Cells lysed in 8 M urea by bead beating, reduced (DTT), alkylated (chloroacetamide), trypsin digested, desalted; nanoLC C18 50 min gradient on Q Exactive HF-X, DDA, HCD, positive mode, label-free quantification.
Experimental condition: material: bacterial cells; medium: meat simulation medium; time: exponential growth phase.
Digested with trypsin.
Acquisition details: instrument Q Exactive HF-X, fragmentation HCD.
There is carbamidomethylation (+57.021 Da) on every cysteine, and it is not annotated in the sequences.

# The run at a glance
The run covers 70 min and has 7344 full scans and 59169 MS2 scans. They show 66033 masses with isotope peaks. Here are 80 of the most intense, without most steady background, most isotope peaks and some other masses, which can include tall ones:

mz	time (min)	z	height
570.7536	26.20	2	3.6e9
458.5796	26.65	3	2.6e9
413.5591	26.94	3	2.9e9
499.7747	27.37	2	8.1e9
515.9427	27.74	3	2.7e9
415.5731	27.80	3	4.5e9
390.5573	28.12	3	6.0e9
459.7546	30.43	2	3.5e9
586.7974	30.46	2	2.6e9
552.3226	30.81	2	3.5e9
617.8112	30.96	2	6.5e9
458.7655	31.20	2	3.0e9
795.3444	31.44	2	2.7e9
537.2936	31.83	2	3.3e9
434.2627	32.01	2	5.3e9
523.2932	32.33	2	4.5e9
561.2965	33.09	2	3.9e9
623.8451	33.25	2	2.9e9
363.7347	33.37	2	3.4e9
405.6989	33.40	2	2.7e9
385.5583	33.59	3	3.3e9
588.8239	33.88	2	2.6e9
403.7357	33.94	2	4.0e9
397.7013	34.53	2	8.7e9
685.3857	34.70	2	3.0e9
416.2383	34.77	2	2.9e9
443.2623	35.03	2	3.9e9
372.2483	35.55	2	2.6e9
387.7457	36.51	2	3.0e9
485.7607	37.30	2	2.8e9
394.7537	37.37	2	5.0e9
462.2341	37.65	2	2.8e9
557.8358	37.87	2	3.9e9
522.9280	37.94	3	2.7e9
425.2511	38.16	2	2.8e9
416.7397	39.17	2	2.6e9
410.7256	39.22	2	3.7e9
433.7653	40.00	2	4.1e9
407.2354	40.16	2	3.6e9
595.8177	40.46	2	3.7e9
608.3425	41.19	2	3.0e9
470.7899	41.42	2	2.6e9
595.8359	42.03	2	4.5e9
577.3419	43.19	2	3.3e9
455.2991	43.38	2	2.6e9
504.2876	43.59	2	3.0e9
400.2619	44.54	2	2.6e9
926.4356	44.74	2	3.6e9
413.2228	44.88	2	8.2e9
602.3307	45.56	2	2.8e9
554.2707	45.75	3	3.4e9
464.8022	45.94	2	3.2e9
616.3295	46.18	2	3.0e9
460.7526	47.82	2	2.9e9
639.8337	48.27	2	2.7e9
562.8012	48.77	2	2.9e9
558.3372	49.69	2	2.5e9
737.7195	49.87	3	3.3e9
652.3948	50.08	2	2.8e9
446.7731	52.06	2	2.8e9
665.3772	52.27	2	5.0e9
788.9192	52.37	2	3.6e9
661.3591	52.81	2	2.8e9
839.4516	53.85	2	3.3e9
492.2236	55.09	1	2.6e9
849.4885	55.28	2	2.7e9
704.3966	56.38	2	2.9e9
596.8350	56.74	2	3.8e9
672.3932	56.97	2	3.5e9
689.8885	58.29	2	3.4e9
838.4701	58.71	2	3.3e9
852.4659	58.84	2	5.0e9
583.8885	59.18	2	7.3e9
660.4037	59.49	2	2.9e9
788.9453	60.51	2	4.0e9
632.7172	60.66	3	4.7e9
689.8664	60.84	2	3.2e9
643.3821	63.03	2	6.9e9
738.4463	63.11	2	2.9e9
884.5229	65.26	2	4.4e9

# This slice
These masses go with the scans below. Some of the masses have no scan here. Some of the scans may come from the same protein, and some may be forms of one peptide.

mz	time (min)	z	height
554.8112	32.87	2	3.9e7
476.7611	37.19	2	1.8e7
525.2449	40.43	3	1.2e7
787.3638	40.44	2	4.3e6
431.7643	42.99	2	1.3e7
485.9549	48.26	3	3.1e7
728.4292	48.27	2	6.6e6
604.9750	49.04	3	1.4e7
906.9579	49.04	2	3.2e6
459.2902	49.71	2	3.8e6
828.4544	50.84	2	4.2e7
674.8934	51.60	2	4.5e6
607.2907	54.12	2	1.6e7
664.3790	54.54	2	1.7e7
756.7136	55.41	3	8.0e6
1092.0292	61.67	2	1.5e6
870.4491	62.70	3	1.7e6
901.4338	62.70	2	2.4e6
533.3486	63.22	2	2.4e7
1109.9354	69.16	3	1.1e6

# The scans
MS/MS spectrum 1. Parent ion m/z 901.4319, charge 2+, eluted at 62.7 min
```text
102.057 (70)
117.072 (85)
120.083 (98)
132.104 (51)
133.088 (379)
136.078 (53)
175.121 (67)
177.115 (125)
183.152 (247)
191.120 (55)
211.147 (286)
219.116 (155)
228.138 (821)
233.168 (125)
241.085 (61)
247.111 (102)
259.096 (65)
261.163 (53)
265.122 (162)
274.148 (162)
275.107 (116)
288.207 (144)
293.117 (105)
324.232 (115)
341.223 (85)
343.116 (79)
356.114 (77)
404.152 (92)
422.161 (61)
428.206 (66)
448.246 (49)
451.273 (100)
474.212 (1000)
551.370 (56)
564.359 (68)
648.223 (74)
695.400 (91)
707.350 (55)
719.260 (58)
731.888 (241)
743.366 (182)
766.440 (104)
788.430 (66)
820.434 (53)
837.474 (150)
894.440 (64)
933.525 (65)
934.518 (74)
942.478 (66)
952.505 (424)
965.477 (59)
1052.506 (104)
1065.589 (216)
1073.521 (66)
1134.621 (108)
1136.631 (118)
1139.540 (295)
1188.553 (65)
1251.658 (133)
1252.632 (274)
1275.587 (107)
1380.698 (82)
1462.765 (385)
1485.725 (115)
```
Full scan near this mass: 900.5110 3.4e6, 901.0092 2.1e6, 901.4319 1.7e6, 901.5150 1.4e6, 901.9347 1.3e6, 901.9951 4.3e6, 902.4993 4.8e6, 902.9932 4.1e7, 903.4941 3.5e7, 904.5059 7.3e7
Peak assignments: 175.121: y1 +R, 288.207: y2 +L, 451.273: y3 +Y, 564.359: y4 +L, 695.400: y5 +M, 766.440: y6 +A, 837.474: y7 +A, 952.505: y8 +D, 1065.589: y9 +I, 1136.631: y10 +A, 1251.658: y11 +D, 1380.698: y12 +E, 293.117: b2 +EY, 422.161: b3 +E, 275.107: b2-H2O, 404.152: b3-H2O, 648.223: b5-H2O, 719.260: b6-H2O, 102.057: a1, 265.122: a2, 136.078: imm. Y
Top candidate: EYEEDAIDAAMLYLR
Probability correct: 99%
Apparently also in the isolation window: LNIPIISSAMDTVTEAK [z=2] - 228.138: b2, 341.223: b3, 448.246: y4, 894.440: y8, 965.477: y9, 1052.506: y10, 1139.540: y11, 1252.632: y12, 1462.765: y14

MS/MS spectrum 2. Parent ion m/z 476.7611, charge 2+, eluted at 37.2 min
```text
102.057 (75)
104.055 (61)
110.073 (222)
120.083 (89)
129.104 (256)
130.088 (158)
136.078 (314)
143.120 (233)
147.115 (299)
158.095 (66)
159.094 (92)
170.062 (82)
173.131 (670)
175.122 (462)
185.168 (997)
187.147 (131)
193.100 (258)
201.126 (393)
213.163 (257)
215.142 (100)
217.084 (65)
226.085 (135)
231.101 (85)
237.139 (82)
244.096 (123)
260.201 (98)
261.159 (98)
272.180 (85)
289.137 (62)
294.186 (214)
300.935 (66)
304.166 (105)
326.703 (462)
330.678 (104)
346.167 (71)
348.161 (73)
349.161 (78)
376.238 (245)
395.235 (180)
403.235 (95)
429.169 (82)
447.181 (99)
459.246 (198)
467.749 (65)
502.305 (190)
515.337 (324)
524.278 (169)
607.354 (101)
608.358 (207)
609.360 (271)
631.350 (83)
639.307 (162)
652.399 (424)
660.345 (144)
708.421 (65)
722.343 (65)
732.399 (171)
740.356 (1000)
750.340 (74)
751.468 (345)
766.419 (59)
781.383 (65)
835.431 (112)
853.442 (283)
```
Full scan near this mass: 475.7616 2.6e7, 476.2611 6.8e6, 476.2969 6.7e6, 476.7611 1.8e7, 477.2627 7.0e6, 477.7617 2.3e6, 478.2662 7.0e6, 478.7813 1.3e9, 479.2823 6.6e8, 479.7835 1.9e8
Peak assignments: 147.115: y1 +K, 294.186: y2 +F, 395.235: y3 +T, 524.278: y4 +E, 639.307: y5 +D, 740.356: y6 +T, 853.442: y7 +L, 213.163: b2 +VL, 129.104: y1-H2O, 130.088: y1-NH3, 722.343: y6-H2O, 835.431: y7-H2O, 185.168: a2, 447.181: int(TDET), 102.057: imm. E, 120.083: imm. F
Top candidate: VLTDETFK
Probability correct: 99%

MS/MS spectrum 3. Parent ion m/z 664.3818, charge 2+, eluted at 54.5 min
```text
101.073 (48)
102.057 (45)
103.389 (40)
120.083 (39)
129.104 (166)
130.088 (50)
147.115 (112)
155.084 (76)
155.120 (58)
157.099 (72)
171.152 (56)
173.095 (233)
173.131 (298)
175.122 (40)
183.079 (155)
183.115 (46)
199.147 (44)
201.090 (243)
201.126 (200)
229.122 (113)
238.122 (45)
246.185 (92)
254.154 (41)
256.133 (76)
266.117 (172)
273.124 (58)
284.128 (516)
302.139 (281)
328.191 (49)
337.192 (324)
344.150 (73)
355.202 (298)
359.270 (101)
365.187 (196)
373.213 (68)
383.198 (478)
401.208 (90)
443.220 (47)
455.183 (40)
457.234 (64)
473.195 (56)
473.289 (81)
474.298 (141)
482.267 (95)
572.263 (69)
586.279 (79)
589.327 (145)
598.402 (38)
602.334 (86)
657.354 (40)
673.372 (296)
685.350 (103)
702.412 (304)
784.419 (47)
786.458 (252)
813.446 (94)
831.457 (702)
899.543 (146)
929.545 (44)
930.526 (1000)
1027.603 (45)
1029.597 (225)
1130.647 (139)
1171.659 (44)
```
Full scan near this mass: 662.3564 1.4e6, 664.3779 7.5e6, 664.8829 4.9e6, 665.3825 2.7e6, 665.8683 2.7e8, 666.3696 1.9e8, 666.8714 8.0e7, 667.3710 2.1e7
Peak assignments: 175.122: y1 +R, 473.289: y4 +ALN, 602.334: y5 +E, 673.372: y6 +A, 337.192: y6 2+, 786.458: y7 +I, 899.543: y8 +L, 1027.603: y9 +Q, 1171.659: y11 +GS, 157.099: b2 +GV, 129.104: a2, 101.073: imm. Q, 102.057: imm. E
Top candidate: GVGSQLIAEALNR
Probability correct: 99%
Apparently also in the isolation window: EATVVELNDLVK [z=2] - 147.115: y1, 201.090: b2, 246.185: y2, 302.139: b3, 359.270: y3, 401.208: b4, 474.298: y4, 929.545: y8

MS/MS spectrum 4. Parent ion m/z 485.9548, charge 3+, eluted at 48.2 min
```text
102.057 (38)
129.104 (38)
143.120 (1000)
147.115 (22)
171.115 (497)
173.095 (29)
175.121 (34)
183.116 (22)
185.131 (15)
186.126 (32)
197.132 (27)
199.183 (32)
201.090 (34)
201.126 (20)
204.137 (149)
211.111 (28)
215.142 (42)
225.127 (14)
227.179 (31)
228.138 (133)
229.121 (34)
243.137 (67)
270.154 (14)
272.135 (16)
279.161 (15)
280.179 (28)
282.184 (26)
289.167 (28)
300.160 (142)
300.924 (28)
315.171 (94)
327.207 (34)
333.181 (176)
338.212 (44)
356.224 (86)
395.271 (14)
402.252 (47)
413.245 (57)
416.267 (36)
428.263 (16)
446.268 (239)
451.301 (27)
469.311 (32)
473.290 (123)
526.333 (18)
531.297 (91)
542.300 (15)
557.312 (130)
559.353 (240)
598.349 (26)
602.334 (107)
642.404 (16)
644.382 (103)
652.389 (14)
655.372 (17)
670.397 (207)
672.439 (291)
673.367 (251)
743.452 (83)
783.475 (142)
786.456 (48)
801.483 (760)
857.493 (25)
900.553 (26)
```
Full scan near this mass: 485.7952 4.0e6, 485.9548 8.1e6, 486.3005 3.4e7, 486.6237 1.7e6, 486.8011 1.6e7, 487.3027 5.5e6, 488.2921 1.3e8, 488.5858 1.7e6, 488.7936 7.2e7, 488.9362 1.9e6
Compared with scan 3, this peptide measures about 128.09 Da heavier. The peaks in common include that scan's y1, y4, y5, y6 and y7.
Peak assignments: 175.121: y1 +R, 289.167: y2 +N, 402.252: y3 +L, 473.290: y4 +A, 602.334: y5 +E, 673.367: y6 +A, 786.456: y7 +I, 186.126: b2 +KG, 557.312: b6, 279.161: b6 2+, 670.397: b7 +L, 655.372: y13-H2O 2+, 270.154: b6-H2O 2+, 652.389: b7-H2O, 642.404: a7, 102.057: imm. E
Top candidate: KGVGSQLIAEALNR
Probability correct: 99%
Apparently also in the isolation window: AVELLLEGK [z=2] - 147.115: y1, 171.115: b2, 204.137: y2, 300.160: b3, 333.181: y3, 413.245: b4, 446.268: y4, 526.333: b5, 559.353: y5, 672.439: y6, 801.483: y7, 900.553: y8

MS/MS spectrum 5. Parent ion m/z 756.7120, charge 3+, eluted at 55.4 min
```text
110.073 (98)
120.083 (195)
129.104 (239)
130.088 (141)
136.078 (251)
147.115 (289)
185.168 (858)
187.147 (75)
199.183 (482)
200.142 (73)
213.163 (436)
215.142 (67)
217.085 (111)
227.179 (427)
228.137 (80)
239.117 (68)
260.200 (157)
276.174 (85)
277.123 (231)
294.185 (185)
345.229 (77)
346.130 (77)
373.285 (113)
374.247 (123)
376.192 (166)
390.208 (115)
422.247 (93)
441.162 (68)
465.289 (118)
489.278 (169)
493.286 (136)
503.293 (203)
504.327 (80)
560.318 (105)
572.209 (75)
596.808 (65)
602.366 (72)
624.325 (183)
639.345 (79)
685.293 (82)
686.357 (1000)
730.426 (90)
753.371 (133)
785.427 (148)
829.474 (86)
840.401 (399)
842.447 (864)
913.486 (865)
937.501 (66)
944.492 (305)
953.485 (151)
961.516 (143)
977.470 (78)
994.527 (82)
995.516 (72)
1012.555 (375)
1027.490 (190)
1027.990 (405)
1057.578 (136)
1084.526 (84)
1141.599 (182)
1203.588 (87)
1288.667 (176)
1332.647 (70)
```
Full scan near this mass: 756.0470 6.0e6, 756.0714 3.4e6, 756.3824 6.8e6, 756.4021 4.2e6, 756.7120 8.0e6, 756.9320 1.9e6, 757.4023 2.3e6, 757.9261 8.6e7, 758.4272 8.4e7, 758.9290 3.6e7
Peak assignments: 147.115: y1 +K, 294.185: y2 +F, 422.247: y3 +Q, 493.286: y4 +A, 624.325: y5 +M, 753.371: y6 +E, 840.401: y7 +S, 953.485: y8 +L, 1203.588: y10 +SY, 1027.490: y17 2+, 213.163: b2 +VL, 129.104: y1-H2O, 130.088: y1-NH3, 276.174: y2-H2O, 185.168: a2, 346.130: int(TDE), 120.083: imm. F, 136.078: imm. Y, 1027.990: y17 2+ isotope
Top candidate: VLTDETFKESYLSEMAQFK picked at isotope +2
Probability correct: 99%

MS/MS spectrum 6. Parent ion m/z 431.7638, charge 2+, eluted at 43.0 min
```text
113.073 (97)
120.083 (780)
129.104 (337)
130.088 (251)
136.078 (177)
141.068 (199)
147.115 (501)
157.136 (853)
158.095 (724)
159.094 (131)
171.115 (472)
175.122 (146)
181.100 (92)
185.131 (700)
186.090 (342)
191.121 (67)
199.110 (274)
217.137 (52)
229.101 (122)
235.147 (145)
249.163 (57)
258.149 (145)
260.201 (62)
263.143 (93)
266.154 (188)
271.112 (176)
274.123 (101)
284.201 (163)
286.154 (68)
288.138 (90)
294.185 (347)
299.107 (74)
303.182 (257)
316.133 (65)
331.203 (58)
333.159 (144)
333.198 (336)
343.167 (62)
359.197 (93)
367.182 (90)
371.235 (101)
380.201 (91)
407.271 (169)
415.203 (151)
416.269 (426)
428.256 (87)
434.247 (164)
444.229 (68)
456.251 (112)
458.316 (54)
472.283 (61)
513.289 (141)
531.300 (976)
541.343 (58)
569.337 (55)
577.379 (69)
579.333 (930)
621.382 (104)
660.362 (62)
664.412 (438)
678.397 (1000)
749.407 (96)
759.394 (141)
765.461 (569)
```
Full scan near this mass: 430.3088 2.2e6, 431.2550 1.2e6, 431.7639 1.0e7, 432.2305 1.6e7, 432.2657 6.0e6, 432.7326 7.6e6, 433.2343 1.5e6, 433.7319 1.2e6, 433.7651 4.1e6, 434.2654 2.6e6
Peak assignments: 147.115: y1 +K, 294.185: y2 +F, 407.271: y3 +L, 577.379: y5 +GI, 664.412: y6 +S, 765.461: y7 +T, 199.110: b2 +PT, 343.167: b4 +SG, 456.251: b5 +I, 569.337: b6 +L, 129.104: y1-H2O, 130.088: y1-NH3, 181.100: b2-H2O, 171.115: a2, 258.149: a3, 428.256: a5, 541.343: a6, 284.201: int(GIL), 359.197: int(TSGI), 371.235: int(SGIL), 120.083: imm. F
Top candidate: PTSGILFK
Probability correct: 90%
Apparently also in the isolation window: NAFPTWK [z=2] - 186.090: b2, 333.159: b3, 333.198: y2, 434.247: y3, 531.300: y4, 749.407: y6

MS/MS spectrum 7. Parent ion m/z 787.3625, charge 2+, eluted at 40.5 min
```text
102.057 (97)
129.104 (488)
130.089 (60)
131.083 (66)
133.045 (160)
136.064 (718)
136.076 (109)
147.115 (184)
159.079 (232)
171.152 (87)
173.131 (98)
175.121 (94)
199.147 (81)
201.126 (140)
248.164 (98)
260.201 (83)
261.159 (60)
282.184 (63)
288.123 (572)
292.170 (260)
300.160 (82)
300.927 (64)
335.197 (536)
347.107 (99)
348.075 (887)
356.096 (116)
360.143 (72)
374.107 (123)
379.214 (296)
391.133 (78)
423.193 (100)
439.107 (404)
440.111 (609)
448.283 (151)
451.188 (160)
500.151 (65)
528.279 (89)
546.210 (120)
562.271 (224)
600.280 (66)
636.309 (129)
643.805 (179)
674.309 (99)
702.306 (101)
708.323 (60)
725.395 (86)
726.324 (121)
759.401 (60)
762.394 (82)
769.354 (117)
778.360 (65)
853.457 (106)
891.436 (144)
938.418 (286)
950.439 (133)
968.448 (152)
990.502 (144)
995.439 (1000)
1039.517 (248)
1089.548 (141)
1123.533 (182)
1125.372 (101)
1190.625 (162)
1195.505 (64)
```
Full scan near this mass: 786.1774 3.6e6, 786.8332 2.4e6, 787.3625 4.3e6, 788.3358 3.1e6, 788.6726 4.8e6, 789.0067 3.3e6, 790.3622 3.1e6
Peak assignments: 175.121: y1 +R, 379.214: y3 +FG, 938.418: y8, 995.439: y9 +G, 1123.533: y10 +K, 562.271: y10 2+, 643.805: y11 2+ +Y, 708.323: y12 2+ +E, 159.079: b2 +SA, 288.123: b3 +E, 451.188: b4 +Y, 636.309: b6 +KG, 1195.505: b11, 131.083: a2, 423.193: a4, 778.360: precursor-H2O 2+, 102.057: imm. E, 136.076: imm. Y
Top candidate: SAEYKGPDMTDFGR
Probability correct: 99%

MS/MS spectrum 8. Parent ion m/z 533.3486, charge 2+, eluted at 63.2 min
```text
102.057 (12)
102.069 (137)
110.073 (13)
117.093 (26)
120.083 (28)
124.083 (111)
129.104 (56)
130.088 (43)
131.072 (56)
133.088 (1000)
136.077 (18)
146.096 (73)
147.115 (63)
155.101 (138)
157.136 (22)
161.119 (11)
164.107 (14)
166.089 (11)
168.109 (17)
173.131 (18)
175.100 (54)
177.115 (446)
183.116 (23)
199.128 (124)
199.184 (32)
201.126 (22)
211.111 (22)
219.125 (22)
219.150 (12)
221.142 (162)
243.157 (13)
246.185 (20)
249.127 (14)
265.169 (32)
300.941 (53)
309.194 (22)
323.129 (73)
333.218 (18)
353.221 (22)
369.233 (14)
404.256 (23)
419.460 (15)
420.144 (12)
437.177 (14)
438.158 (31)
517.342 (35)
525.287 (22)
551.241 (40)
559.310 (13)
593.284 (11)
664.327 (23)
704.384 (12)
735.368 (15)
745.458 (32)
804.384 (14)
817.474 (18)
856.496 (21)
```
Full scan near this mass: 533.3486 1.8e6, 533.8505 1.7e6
Peak assignments: none
Top candidate: unidentified

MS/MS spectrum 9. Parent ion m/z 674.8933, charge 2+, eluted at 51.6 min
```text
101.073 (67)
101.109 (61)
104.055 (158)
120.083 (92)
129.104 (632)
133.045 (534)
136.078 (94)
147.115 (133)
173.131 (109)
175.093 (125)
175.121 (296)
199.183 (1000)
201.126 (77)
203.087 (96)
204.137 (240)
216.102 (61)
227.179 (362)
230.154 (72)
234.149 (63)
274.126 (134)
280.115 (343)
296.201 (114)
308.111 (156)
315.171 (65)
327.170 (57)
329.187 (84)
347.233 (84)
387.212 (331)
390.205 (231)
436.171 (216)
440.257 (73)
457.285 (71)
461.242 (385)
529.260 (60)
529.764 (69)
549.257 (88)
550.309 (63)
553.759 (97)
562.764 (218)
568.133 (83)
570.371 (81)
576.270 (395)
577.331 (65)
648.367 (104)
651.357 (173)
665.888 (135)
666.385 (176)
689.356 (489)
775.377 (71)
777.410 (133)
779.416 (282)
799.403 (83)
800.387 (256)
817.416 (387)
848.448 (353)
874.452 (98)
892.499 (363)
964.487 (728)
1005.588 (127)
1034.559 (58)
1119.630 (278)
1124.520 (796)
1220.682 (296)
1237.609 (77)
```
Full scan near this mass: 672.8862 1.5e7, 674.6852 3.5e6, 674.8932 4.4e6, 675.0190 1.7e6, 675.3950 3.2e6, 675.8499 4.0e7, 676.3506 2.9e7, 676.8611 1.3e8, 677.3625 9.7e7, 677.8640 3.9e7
Peak assignments: 175.121: y1 +R, 550.309: y4 +FID, 651.357: y5 +T, 779.416: y6 +Q, 892.499: y7 +L, 1005.588: y8 +L, 1119.630: y9 +N, 1220.682: y10 +T, 230.154: b2 +KT, 457.285: b4 +NL, 570.371: b5 +L, 327.170: b3-NH3, 440.257: b4-NH3, 101.109: a1, 665.888: precursor-H2O 2+, 666.385: precursor-NH3 2+, 329.187: int(TNL), 101.073: imm. Q, 120.083: imm. F
Top candidate: KTNLLQTFIDR
Probability correct: 99%
Apparently also in the isolation window: LLCFQLDAGEGK [z=2] - 147.115: y1, 204.137: y2, 227.179: b2, 387.212: b3, 390.205: y4, 461.242: y5, 576.270: y6, 689.356: y7, 817.416: y8, 964.487: y9, 1124.520: y10, 1237.609: y11

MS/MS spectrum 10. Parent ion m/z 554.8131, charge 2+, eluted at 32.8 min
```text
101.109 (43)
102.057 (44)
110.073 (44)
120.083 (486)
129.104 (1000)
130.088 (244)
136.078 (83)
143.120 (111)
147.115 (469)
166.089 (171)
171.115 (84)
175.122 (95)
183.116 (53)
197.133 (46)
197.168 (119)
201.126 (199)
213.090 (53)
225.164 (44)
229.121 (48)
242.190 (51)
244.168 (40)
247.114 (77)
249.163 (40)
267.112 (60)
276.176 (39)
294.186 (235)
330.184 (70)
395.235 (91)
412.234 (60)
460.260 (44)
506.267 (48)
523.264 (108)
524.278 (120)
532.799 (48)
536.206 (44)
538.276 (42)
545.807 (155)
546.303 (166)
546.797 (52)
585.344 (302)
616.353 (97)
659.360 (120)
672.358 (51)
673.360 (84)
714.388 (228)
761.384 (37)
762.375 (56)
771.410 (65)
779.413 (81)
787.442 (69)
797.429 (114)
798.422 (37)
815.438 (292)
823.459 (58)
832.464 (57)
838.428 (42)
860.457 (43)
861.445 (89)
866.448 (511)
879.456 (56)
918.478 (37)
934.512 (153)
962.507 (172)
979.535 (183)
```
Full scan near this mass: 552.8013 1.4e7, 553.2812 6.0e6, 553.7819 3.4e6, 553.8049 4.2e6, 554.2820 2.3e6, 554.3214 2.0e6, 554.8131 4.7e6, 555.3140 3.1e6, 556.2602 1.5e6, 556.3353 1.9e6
Against scan 2, this peptide measures about 156.10 Da heavier. The peaks in common include scan 2's y1, y2, y3 and y4.
Peak assignments: 147.115: y1 +K, 294.186: y2 +F, 395.235: y3 +T, 524.278: y4 +E, 585.344: b5, 714.388: b6 +E, 815.438: b7 +T, 962.507: b8 +F, 129.104: y1-H2O, 130.088: y1-NH3, 276.176: y2-H2O, 506.267: y4-H2O, 797.429: b7-H2O, 787.442: a7, 934.512: a8, 545.807: precursor-H2O 2+, 546.303: precursor-NH3 2+, 101.109: imm. K, 102.057: imm. E, 120.083: imm. F
Top candidate: RVLTDETFK
Probability correct: 99%

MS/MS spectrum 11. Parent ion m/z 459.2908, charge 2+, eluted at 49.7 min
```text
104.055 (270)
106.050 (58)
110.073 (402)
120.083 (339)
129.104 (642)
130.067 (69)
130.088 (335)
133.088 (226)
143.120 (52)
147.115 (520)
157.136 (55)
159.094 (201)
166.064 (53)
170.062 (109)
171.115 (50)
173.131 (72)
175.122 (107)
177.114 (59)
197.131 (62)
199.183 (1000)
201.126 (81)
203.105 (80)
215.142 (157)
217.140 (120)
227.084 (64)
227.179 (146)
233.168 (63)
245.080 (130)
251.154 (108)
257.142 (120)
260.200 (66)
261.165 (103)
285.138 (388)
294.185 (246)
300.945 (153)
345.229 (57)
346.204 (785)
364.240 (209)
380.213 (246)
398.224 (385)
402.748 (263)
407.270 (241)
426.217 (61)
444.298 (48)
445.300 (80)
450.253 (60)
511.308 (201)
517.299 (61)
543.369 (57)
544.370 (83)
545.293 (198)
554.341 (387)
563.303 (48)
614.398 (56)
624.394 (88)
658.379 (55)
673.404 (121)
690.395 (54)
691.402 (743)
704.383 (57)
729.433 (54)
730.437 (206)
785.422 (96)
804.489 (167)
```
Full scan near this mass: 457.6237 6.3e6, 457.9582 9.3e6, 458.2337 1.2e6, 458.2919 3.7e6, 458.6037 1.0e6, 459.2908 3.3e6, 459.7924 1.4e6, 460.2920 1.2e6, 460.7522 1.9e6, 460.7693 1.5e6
Peak assignments: 147.115: y1 +K, 294.185: y2 +F, 407.270: y3 +L, 554.341: y4 +F, 691.402: y5 +H, 346.204: y5 2+, 804.489: y6 +I, 402.748: y6 2+, 227.179: b2 +II, 364.240: b3 +H, 511.308: b4 +F, 624.394: b5 +L, 129.104: y1-H2O, 130.088: y1-NH3, 199.183: a2, 233.168: int(FL-CO), 251.154: int(IH), 257.142: int(HF-CO), 261.165: int(FL), 285.138: int(HF), 398.224: int(IHF), 545.293: int(HFLF), 110.073: imm. H, 120.083: imm. F
Top candidate: IIHFLFK
Probability correct: 99%

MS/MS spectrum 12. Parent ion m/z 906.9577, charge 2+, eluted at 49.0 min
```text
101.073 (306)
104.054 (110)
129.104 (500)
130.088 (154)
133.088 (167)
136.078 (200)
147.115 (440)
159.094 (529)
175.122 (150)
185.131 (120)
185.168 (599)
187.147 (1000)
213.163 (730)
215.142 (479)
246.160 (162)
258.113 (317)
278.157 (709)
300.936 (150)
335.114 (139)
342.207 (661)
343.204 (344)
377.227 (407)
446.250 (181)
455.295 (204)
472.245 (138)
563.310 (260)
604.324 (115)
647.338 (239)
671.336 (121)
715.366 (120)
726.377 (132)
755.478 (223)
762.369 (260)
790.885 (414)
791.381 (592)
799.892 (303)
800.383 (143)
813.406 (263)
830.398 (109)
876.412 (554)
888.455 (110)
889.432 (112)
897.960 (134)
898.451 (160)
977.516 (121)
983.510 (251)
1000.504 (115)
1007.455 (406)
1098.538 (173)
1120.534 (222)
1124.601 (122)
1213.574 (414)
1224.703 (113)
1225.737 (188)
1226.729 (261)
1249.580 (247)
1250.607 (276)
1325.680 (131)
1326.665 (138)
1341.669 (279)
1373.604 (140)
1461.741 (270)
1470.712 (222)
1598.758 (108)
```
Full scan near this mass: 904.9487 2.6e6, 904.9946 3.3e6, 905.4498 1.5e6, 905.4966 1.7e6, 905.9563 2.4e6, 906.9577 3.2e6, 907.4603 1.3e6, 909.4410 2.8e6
Peak assignments: 147.115: y1 +K, 278.157: y2 +M, 377.227: y3 +V, 563.310: y4 +W, 726.377: y5 +Y, 813.406: y6 +S, 983.510: y8 +GI, 1098.538: y9 +D, 1213.574: y10 +D, 1341.669: y11 +K, 671.336: y11 2+, 1470.712: y12 +E, 1598.758: y13 +Q, 799.892: y13 2+, 215.142: b2 +TI, 343.204: b3 +Q, 472.245: b4 +E, 715.366: b6 +KD, 830.398: b7 +D, 1000.504: b9 +GI, 1250.607: b11 +SY, 129.104: y1-H2O, 130.088: y1-NH3, 790.885: y13-H2O 2+, 791.381: y13-NH3 2+, 187.147: a2, 897.960: precursor-H2O 2+, 898.451: precursor-NH3 2+, 258.113: int(QE), 101.073: imm. Q, 104.054: imm. M, 136.078: imm. Y, 159.094: imm. W
Top candidate: TIQEKDDGISYWVMK
Probability correct: 99%

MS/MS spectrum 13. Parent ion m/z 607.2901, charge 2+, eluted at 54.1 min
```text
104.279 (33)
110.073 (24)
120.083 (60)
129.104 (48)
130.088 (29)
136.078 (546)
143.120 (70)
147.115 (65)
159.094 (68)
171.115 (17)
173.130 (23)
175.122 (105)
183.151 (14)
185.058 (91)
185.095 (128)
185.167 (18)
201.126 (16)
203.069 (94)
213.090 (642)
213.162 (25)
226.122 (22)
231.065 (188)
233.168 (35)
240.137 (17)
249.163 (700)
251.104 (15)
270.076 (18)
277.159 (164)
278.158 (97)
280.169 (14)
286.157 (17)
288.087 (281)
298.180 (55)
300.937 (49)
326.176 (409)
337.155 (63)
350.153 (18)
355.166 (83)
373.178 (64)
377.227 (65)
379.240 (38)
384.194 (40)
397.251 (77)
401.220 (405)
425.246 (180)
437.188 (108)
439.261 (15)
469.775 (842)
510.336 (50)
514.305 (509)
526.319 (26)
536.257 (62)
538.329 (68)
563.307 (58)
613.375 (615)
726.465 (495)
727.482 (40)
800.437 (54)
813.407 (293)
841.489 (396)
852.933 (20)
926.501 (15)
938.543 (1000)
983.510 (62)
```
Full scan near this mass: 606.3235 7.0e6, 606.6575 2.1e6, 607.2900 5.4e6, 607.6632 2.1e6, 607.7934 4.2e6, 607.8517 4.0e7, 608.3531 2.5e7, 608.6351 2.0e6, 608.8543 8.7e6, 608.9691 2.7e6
Compared with scan 12, the neutral mass is about 599.34 Da lighter. Shared peaks include scan 12's y1, y2, y3, y4, y6 and y8. Moved by the same mass: that scan's b7 to 231.065 (b2 here).
Peak assignments: 147.115: y1 +K, 278.158: y2 +M, 377.227: y3 +V, 563.307: y4 +W, 813.407: y6 +SY, 926.501: y7 +I, 983.510: y8 +G, 231.065: b2 +DD, 288.087: b3 +G, 129.104: y1-H2O, 130.088: y1-NH3, 270.076: b3-H2O, 203.069: a2, 136.078: imm. Y, 159.094: imm. W
Top candidate: DDGISYWVMK
Probability correct: 99%
Apparently also in the isolation window: YLPDIVLPER [z=2] - 175.122: y1, 277.159: b2, 401.220: y3, 514.305: y4, 613.375: y5, 726.465: y6, 841.489: y7, 938.543: y8

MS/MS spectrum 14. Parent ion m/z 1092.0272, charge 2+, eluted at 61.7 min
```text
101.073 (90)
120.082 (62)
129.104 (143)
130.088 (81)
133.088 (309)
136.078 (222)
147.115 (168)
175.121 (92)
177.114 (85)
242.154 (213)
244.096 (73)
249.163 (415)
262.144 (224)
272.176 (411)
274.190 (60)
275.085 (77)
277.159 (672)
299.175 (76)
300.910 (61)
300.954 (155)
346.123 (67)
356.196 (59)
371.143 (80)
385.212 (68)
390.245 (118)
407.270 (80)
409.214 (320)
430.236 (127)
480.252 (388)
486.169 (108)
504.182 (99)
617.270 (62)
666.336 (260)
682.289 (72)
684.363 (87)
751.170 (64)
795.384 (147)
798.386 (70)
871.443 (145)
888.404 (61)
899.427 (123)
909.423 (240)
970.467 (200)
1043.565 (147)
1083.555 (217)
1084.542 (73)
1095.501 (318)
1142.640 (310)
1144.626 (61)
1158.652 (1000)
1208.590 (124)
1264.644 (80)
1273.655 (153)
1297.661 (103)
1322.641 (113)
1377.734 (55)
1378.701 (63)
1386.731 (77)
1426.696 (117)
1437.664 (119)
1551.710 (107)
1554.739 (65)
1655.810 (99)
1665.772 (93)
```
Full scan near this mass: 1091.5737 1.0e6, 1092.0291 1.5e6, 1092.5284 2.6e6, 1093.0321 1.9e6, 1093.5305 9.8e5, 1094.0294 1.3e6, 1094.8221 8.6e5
Peak assignments: 147.115: y1 +K, 262.144: y2 +D, 409.214: y3 +F, 480.252: y4 +A, 666.336: y5 +W, 795.384: y6 +E, 909.423: y7 +N, 1095.501: y8 +W, 1208.590: y9 +I, 1322.641: y10 +N, 1437.664: y11 +N(deam), 1551.710: y12 +N, 277.159: b2 +YL, 390.245: b3 +L, 129.104: y1-H2O, 130.088: y1-NH3, 888.404: y14-H2O 2+, 249.163: a2, 356.196: int(LQN), 101.073: imm. Q, 120.082: imm. F, 136.078: imm. Y
Top candidate: YLLQNNN(deam)NIWNEWAFDK
Probability correct: 80%
Close rivals: YLLQNNNN(deam)IWNEWAFDK (prob. 10%); YLLQNN(deam)NNIWNEWAFDK (prob. 5%)
Same sequence; the site is what is uncertain.

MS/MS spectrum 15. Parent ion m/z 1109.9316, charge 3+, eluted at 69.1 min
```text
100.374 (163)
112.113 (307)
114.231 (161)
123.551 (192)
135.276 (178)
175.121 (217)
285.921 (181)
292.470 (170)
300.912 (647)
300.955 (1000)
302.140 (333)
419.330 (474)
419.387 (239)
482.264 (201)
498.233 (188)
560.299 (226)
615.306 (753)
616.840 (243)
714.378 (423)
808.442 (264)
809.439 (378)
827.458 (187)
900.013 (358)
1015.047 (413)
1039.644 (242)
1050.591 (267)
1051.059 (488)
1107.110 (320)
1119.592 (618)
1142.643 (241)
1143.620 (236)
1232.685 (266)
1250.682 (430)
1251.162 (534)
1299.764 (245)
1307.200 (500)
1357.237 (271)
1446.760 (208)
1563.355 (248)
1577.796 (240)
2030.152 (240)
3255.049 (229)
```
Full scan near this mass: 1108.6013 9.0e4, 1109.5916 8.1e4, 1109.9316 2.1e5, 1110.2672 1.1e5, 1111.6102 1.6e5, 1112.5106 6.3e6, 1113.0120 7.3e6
Peak assignments: none
Top candidate: unidentified

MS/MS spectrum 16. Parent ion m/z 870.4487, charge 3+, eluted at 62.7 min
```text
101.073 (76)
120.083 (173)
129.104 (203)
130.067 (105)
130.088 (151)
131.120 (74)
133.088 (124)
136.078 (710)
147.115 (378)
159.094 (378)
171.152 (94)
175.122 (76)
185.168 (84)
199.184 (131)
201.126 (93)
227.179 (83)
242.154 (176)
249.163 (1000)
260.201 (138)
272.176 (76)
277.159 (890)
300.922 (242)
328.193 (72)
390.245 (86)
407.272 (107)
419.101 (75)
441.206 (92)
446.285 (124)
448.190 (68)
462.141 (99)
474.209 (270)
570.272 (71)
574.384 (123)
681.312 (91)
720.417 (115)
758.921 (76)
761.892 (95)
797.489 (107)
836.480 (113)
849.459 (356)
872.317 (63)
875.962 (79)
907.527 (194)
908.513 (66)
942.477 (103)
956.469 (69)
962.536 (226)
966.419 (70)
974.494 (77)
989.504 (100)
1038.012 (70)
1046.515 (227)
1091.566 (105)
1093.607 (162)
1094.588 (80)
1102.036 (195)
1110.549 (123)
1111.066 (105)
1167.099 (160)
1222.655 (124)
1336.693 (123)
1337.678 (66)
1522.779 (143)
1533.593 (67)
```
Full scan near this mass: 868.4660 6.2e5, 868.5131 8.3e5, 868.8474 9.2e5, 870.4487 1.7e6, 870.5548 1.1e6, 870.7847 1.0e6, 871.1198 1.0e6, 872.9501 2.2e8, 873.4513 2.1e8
Peak assignments: 147.115: y1 +K, 260.201: y2 +I, 446.285: y3 +W, 574.384: y4 +K, 836.480: y6 +FD, 907.527: y7 +A, 1093.607: y8 +W, 1222.655: y9 +E, 1336.693: y10 +N, 1522.779: y11 +W, 761.892: y11 2+, 989.504: y15 2+, 1046.515: y16 2+ +N, 1110.549: y17 2+ +Q, 1167.099: y18 2+ +L, 277.159: b2 +YL, 390.245: b3 +L, 974.494: b8, 129.104: y1-H2O, 130.088: y1-NH3, 1038.012: y16-NH3 2+, 1102.036: y17-NH3 2+, 956.469: b8-H2O, 249.163: a2, 199.184: int(LL-CO), 227.179: int(LL), 242.154: int(LQ), 101.073: imm. Q, 120.083: imm. F, 136.078: imm. Y, 159.094: imm. W
Top candidate: YLLQNNNNIWNEWAFDKWIK
Probability correct: 99%

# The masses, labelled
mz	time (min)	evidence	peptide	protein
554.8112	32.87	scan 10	RVLTDETFK	thyA
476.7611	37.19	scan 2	VLTDETFK	thyA
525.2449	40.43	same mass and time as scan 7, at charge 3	SAEYKGPDMTDFGR	thyA
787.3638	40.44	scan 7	SAEYKGPDMTDFGR	thyA
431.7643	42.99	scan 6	PTSGILFK	-
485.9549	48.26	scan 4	KGVGSQLIAEALNR	N-acetyltransferase (A0A291KI78)
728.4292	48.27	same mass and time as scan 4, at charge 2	KGVGSQLIAEALNR	N-acetyltransferase (A0A291KI78)
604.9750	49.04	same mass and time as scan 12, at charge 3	TIQEKDDGISYWVMK	N-acetyltransferase (A0A291KI78)
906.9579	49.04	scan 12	TIQEKDDGISYWVMK	N-acetyltransferase (A0A291KI78)
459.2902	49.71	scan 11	IIHFLFK	Alpha/beta hydrolase (A0A291KES0)
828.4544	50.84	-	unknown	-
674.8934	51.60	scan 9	KTNLLQTFIDR	Alpha/beta hydrolase (A0A291KES0)
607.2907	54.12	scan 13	DDGISYWVMK	N-acetyltransferase (A0A291KI78)
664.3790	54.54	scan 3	GVGSQLIAEALNR	N-acetyltransferase (A0A291KI78)
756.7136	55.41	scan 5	VLTDETFKESYLSEMAQFK picked at isotope +2	thyA
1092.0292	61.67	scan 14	YLLQNNN(deam)NIWNEWAFDK (site uncertain)	thyA
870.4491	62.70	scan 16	YLLQNNNNIWNEWAFDKWIK	thyA
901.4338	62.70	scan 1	EYEEDAIDAAMLYLR	recX
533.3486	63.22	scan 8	unknown	-
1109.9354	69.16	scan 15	unknown	-

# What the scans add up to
- Scans 2, 5, 7, 10, 14 and 16: 6 peptides of Thymidylate synthase (thyA, A0A1D2KV23). These scans cover residues 76-129 of its 319 residues.
- Scans 3, 4, 12 and 13: 4 peptides of N-acetyltransferase (CNY62_09515, A0A291KI78). These scans cover residues 83-96 and 124-138 of its 141 residues.
- Scans 9 and 11: 2 peptides of Alpha/beta hydrolase (CNY62_03745, A0A291KES0). These scans cover residues 187-197 and 268-274 of its 274 residues.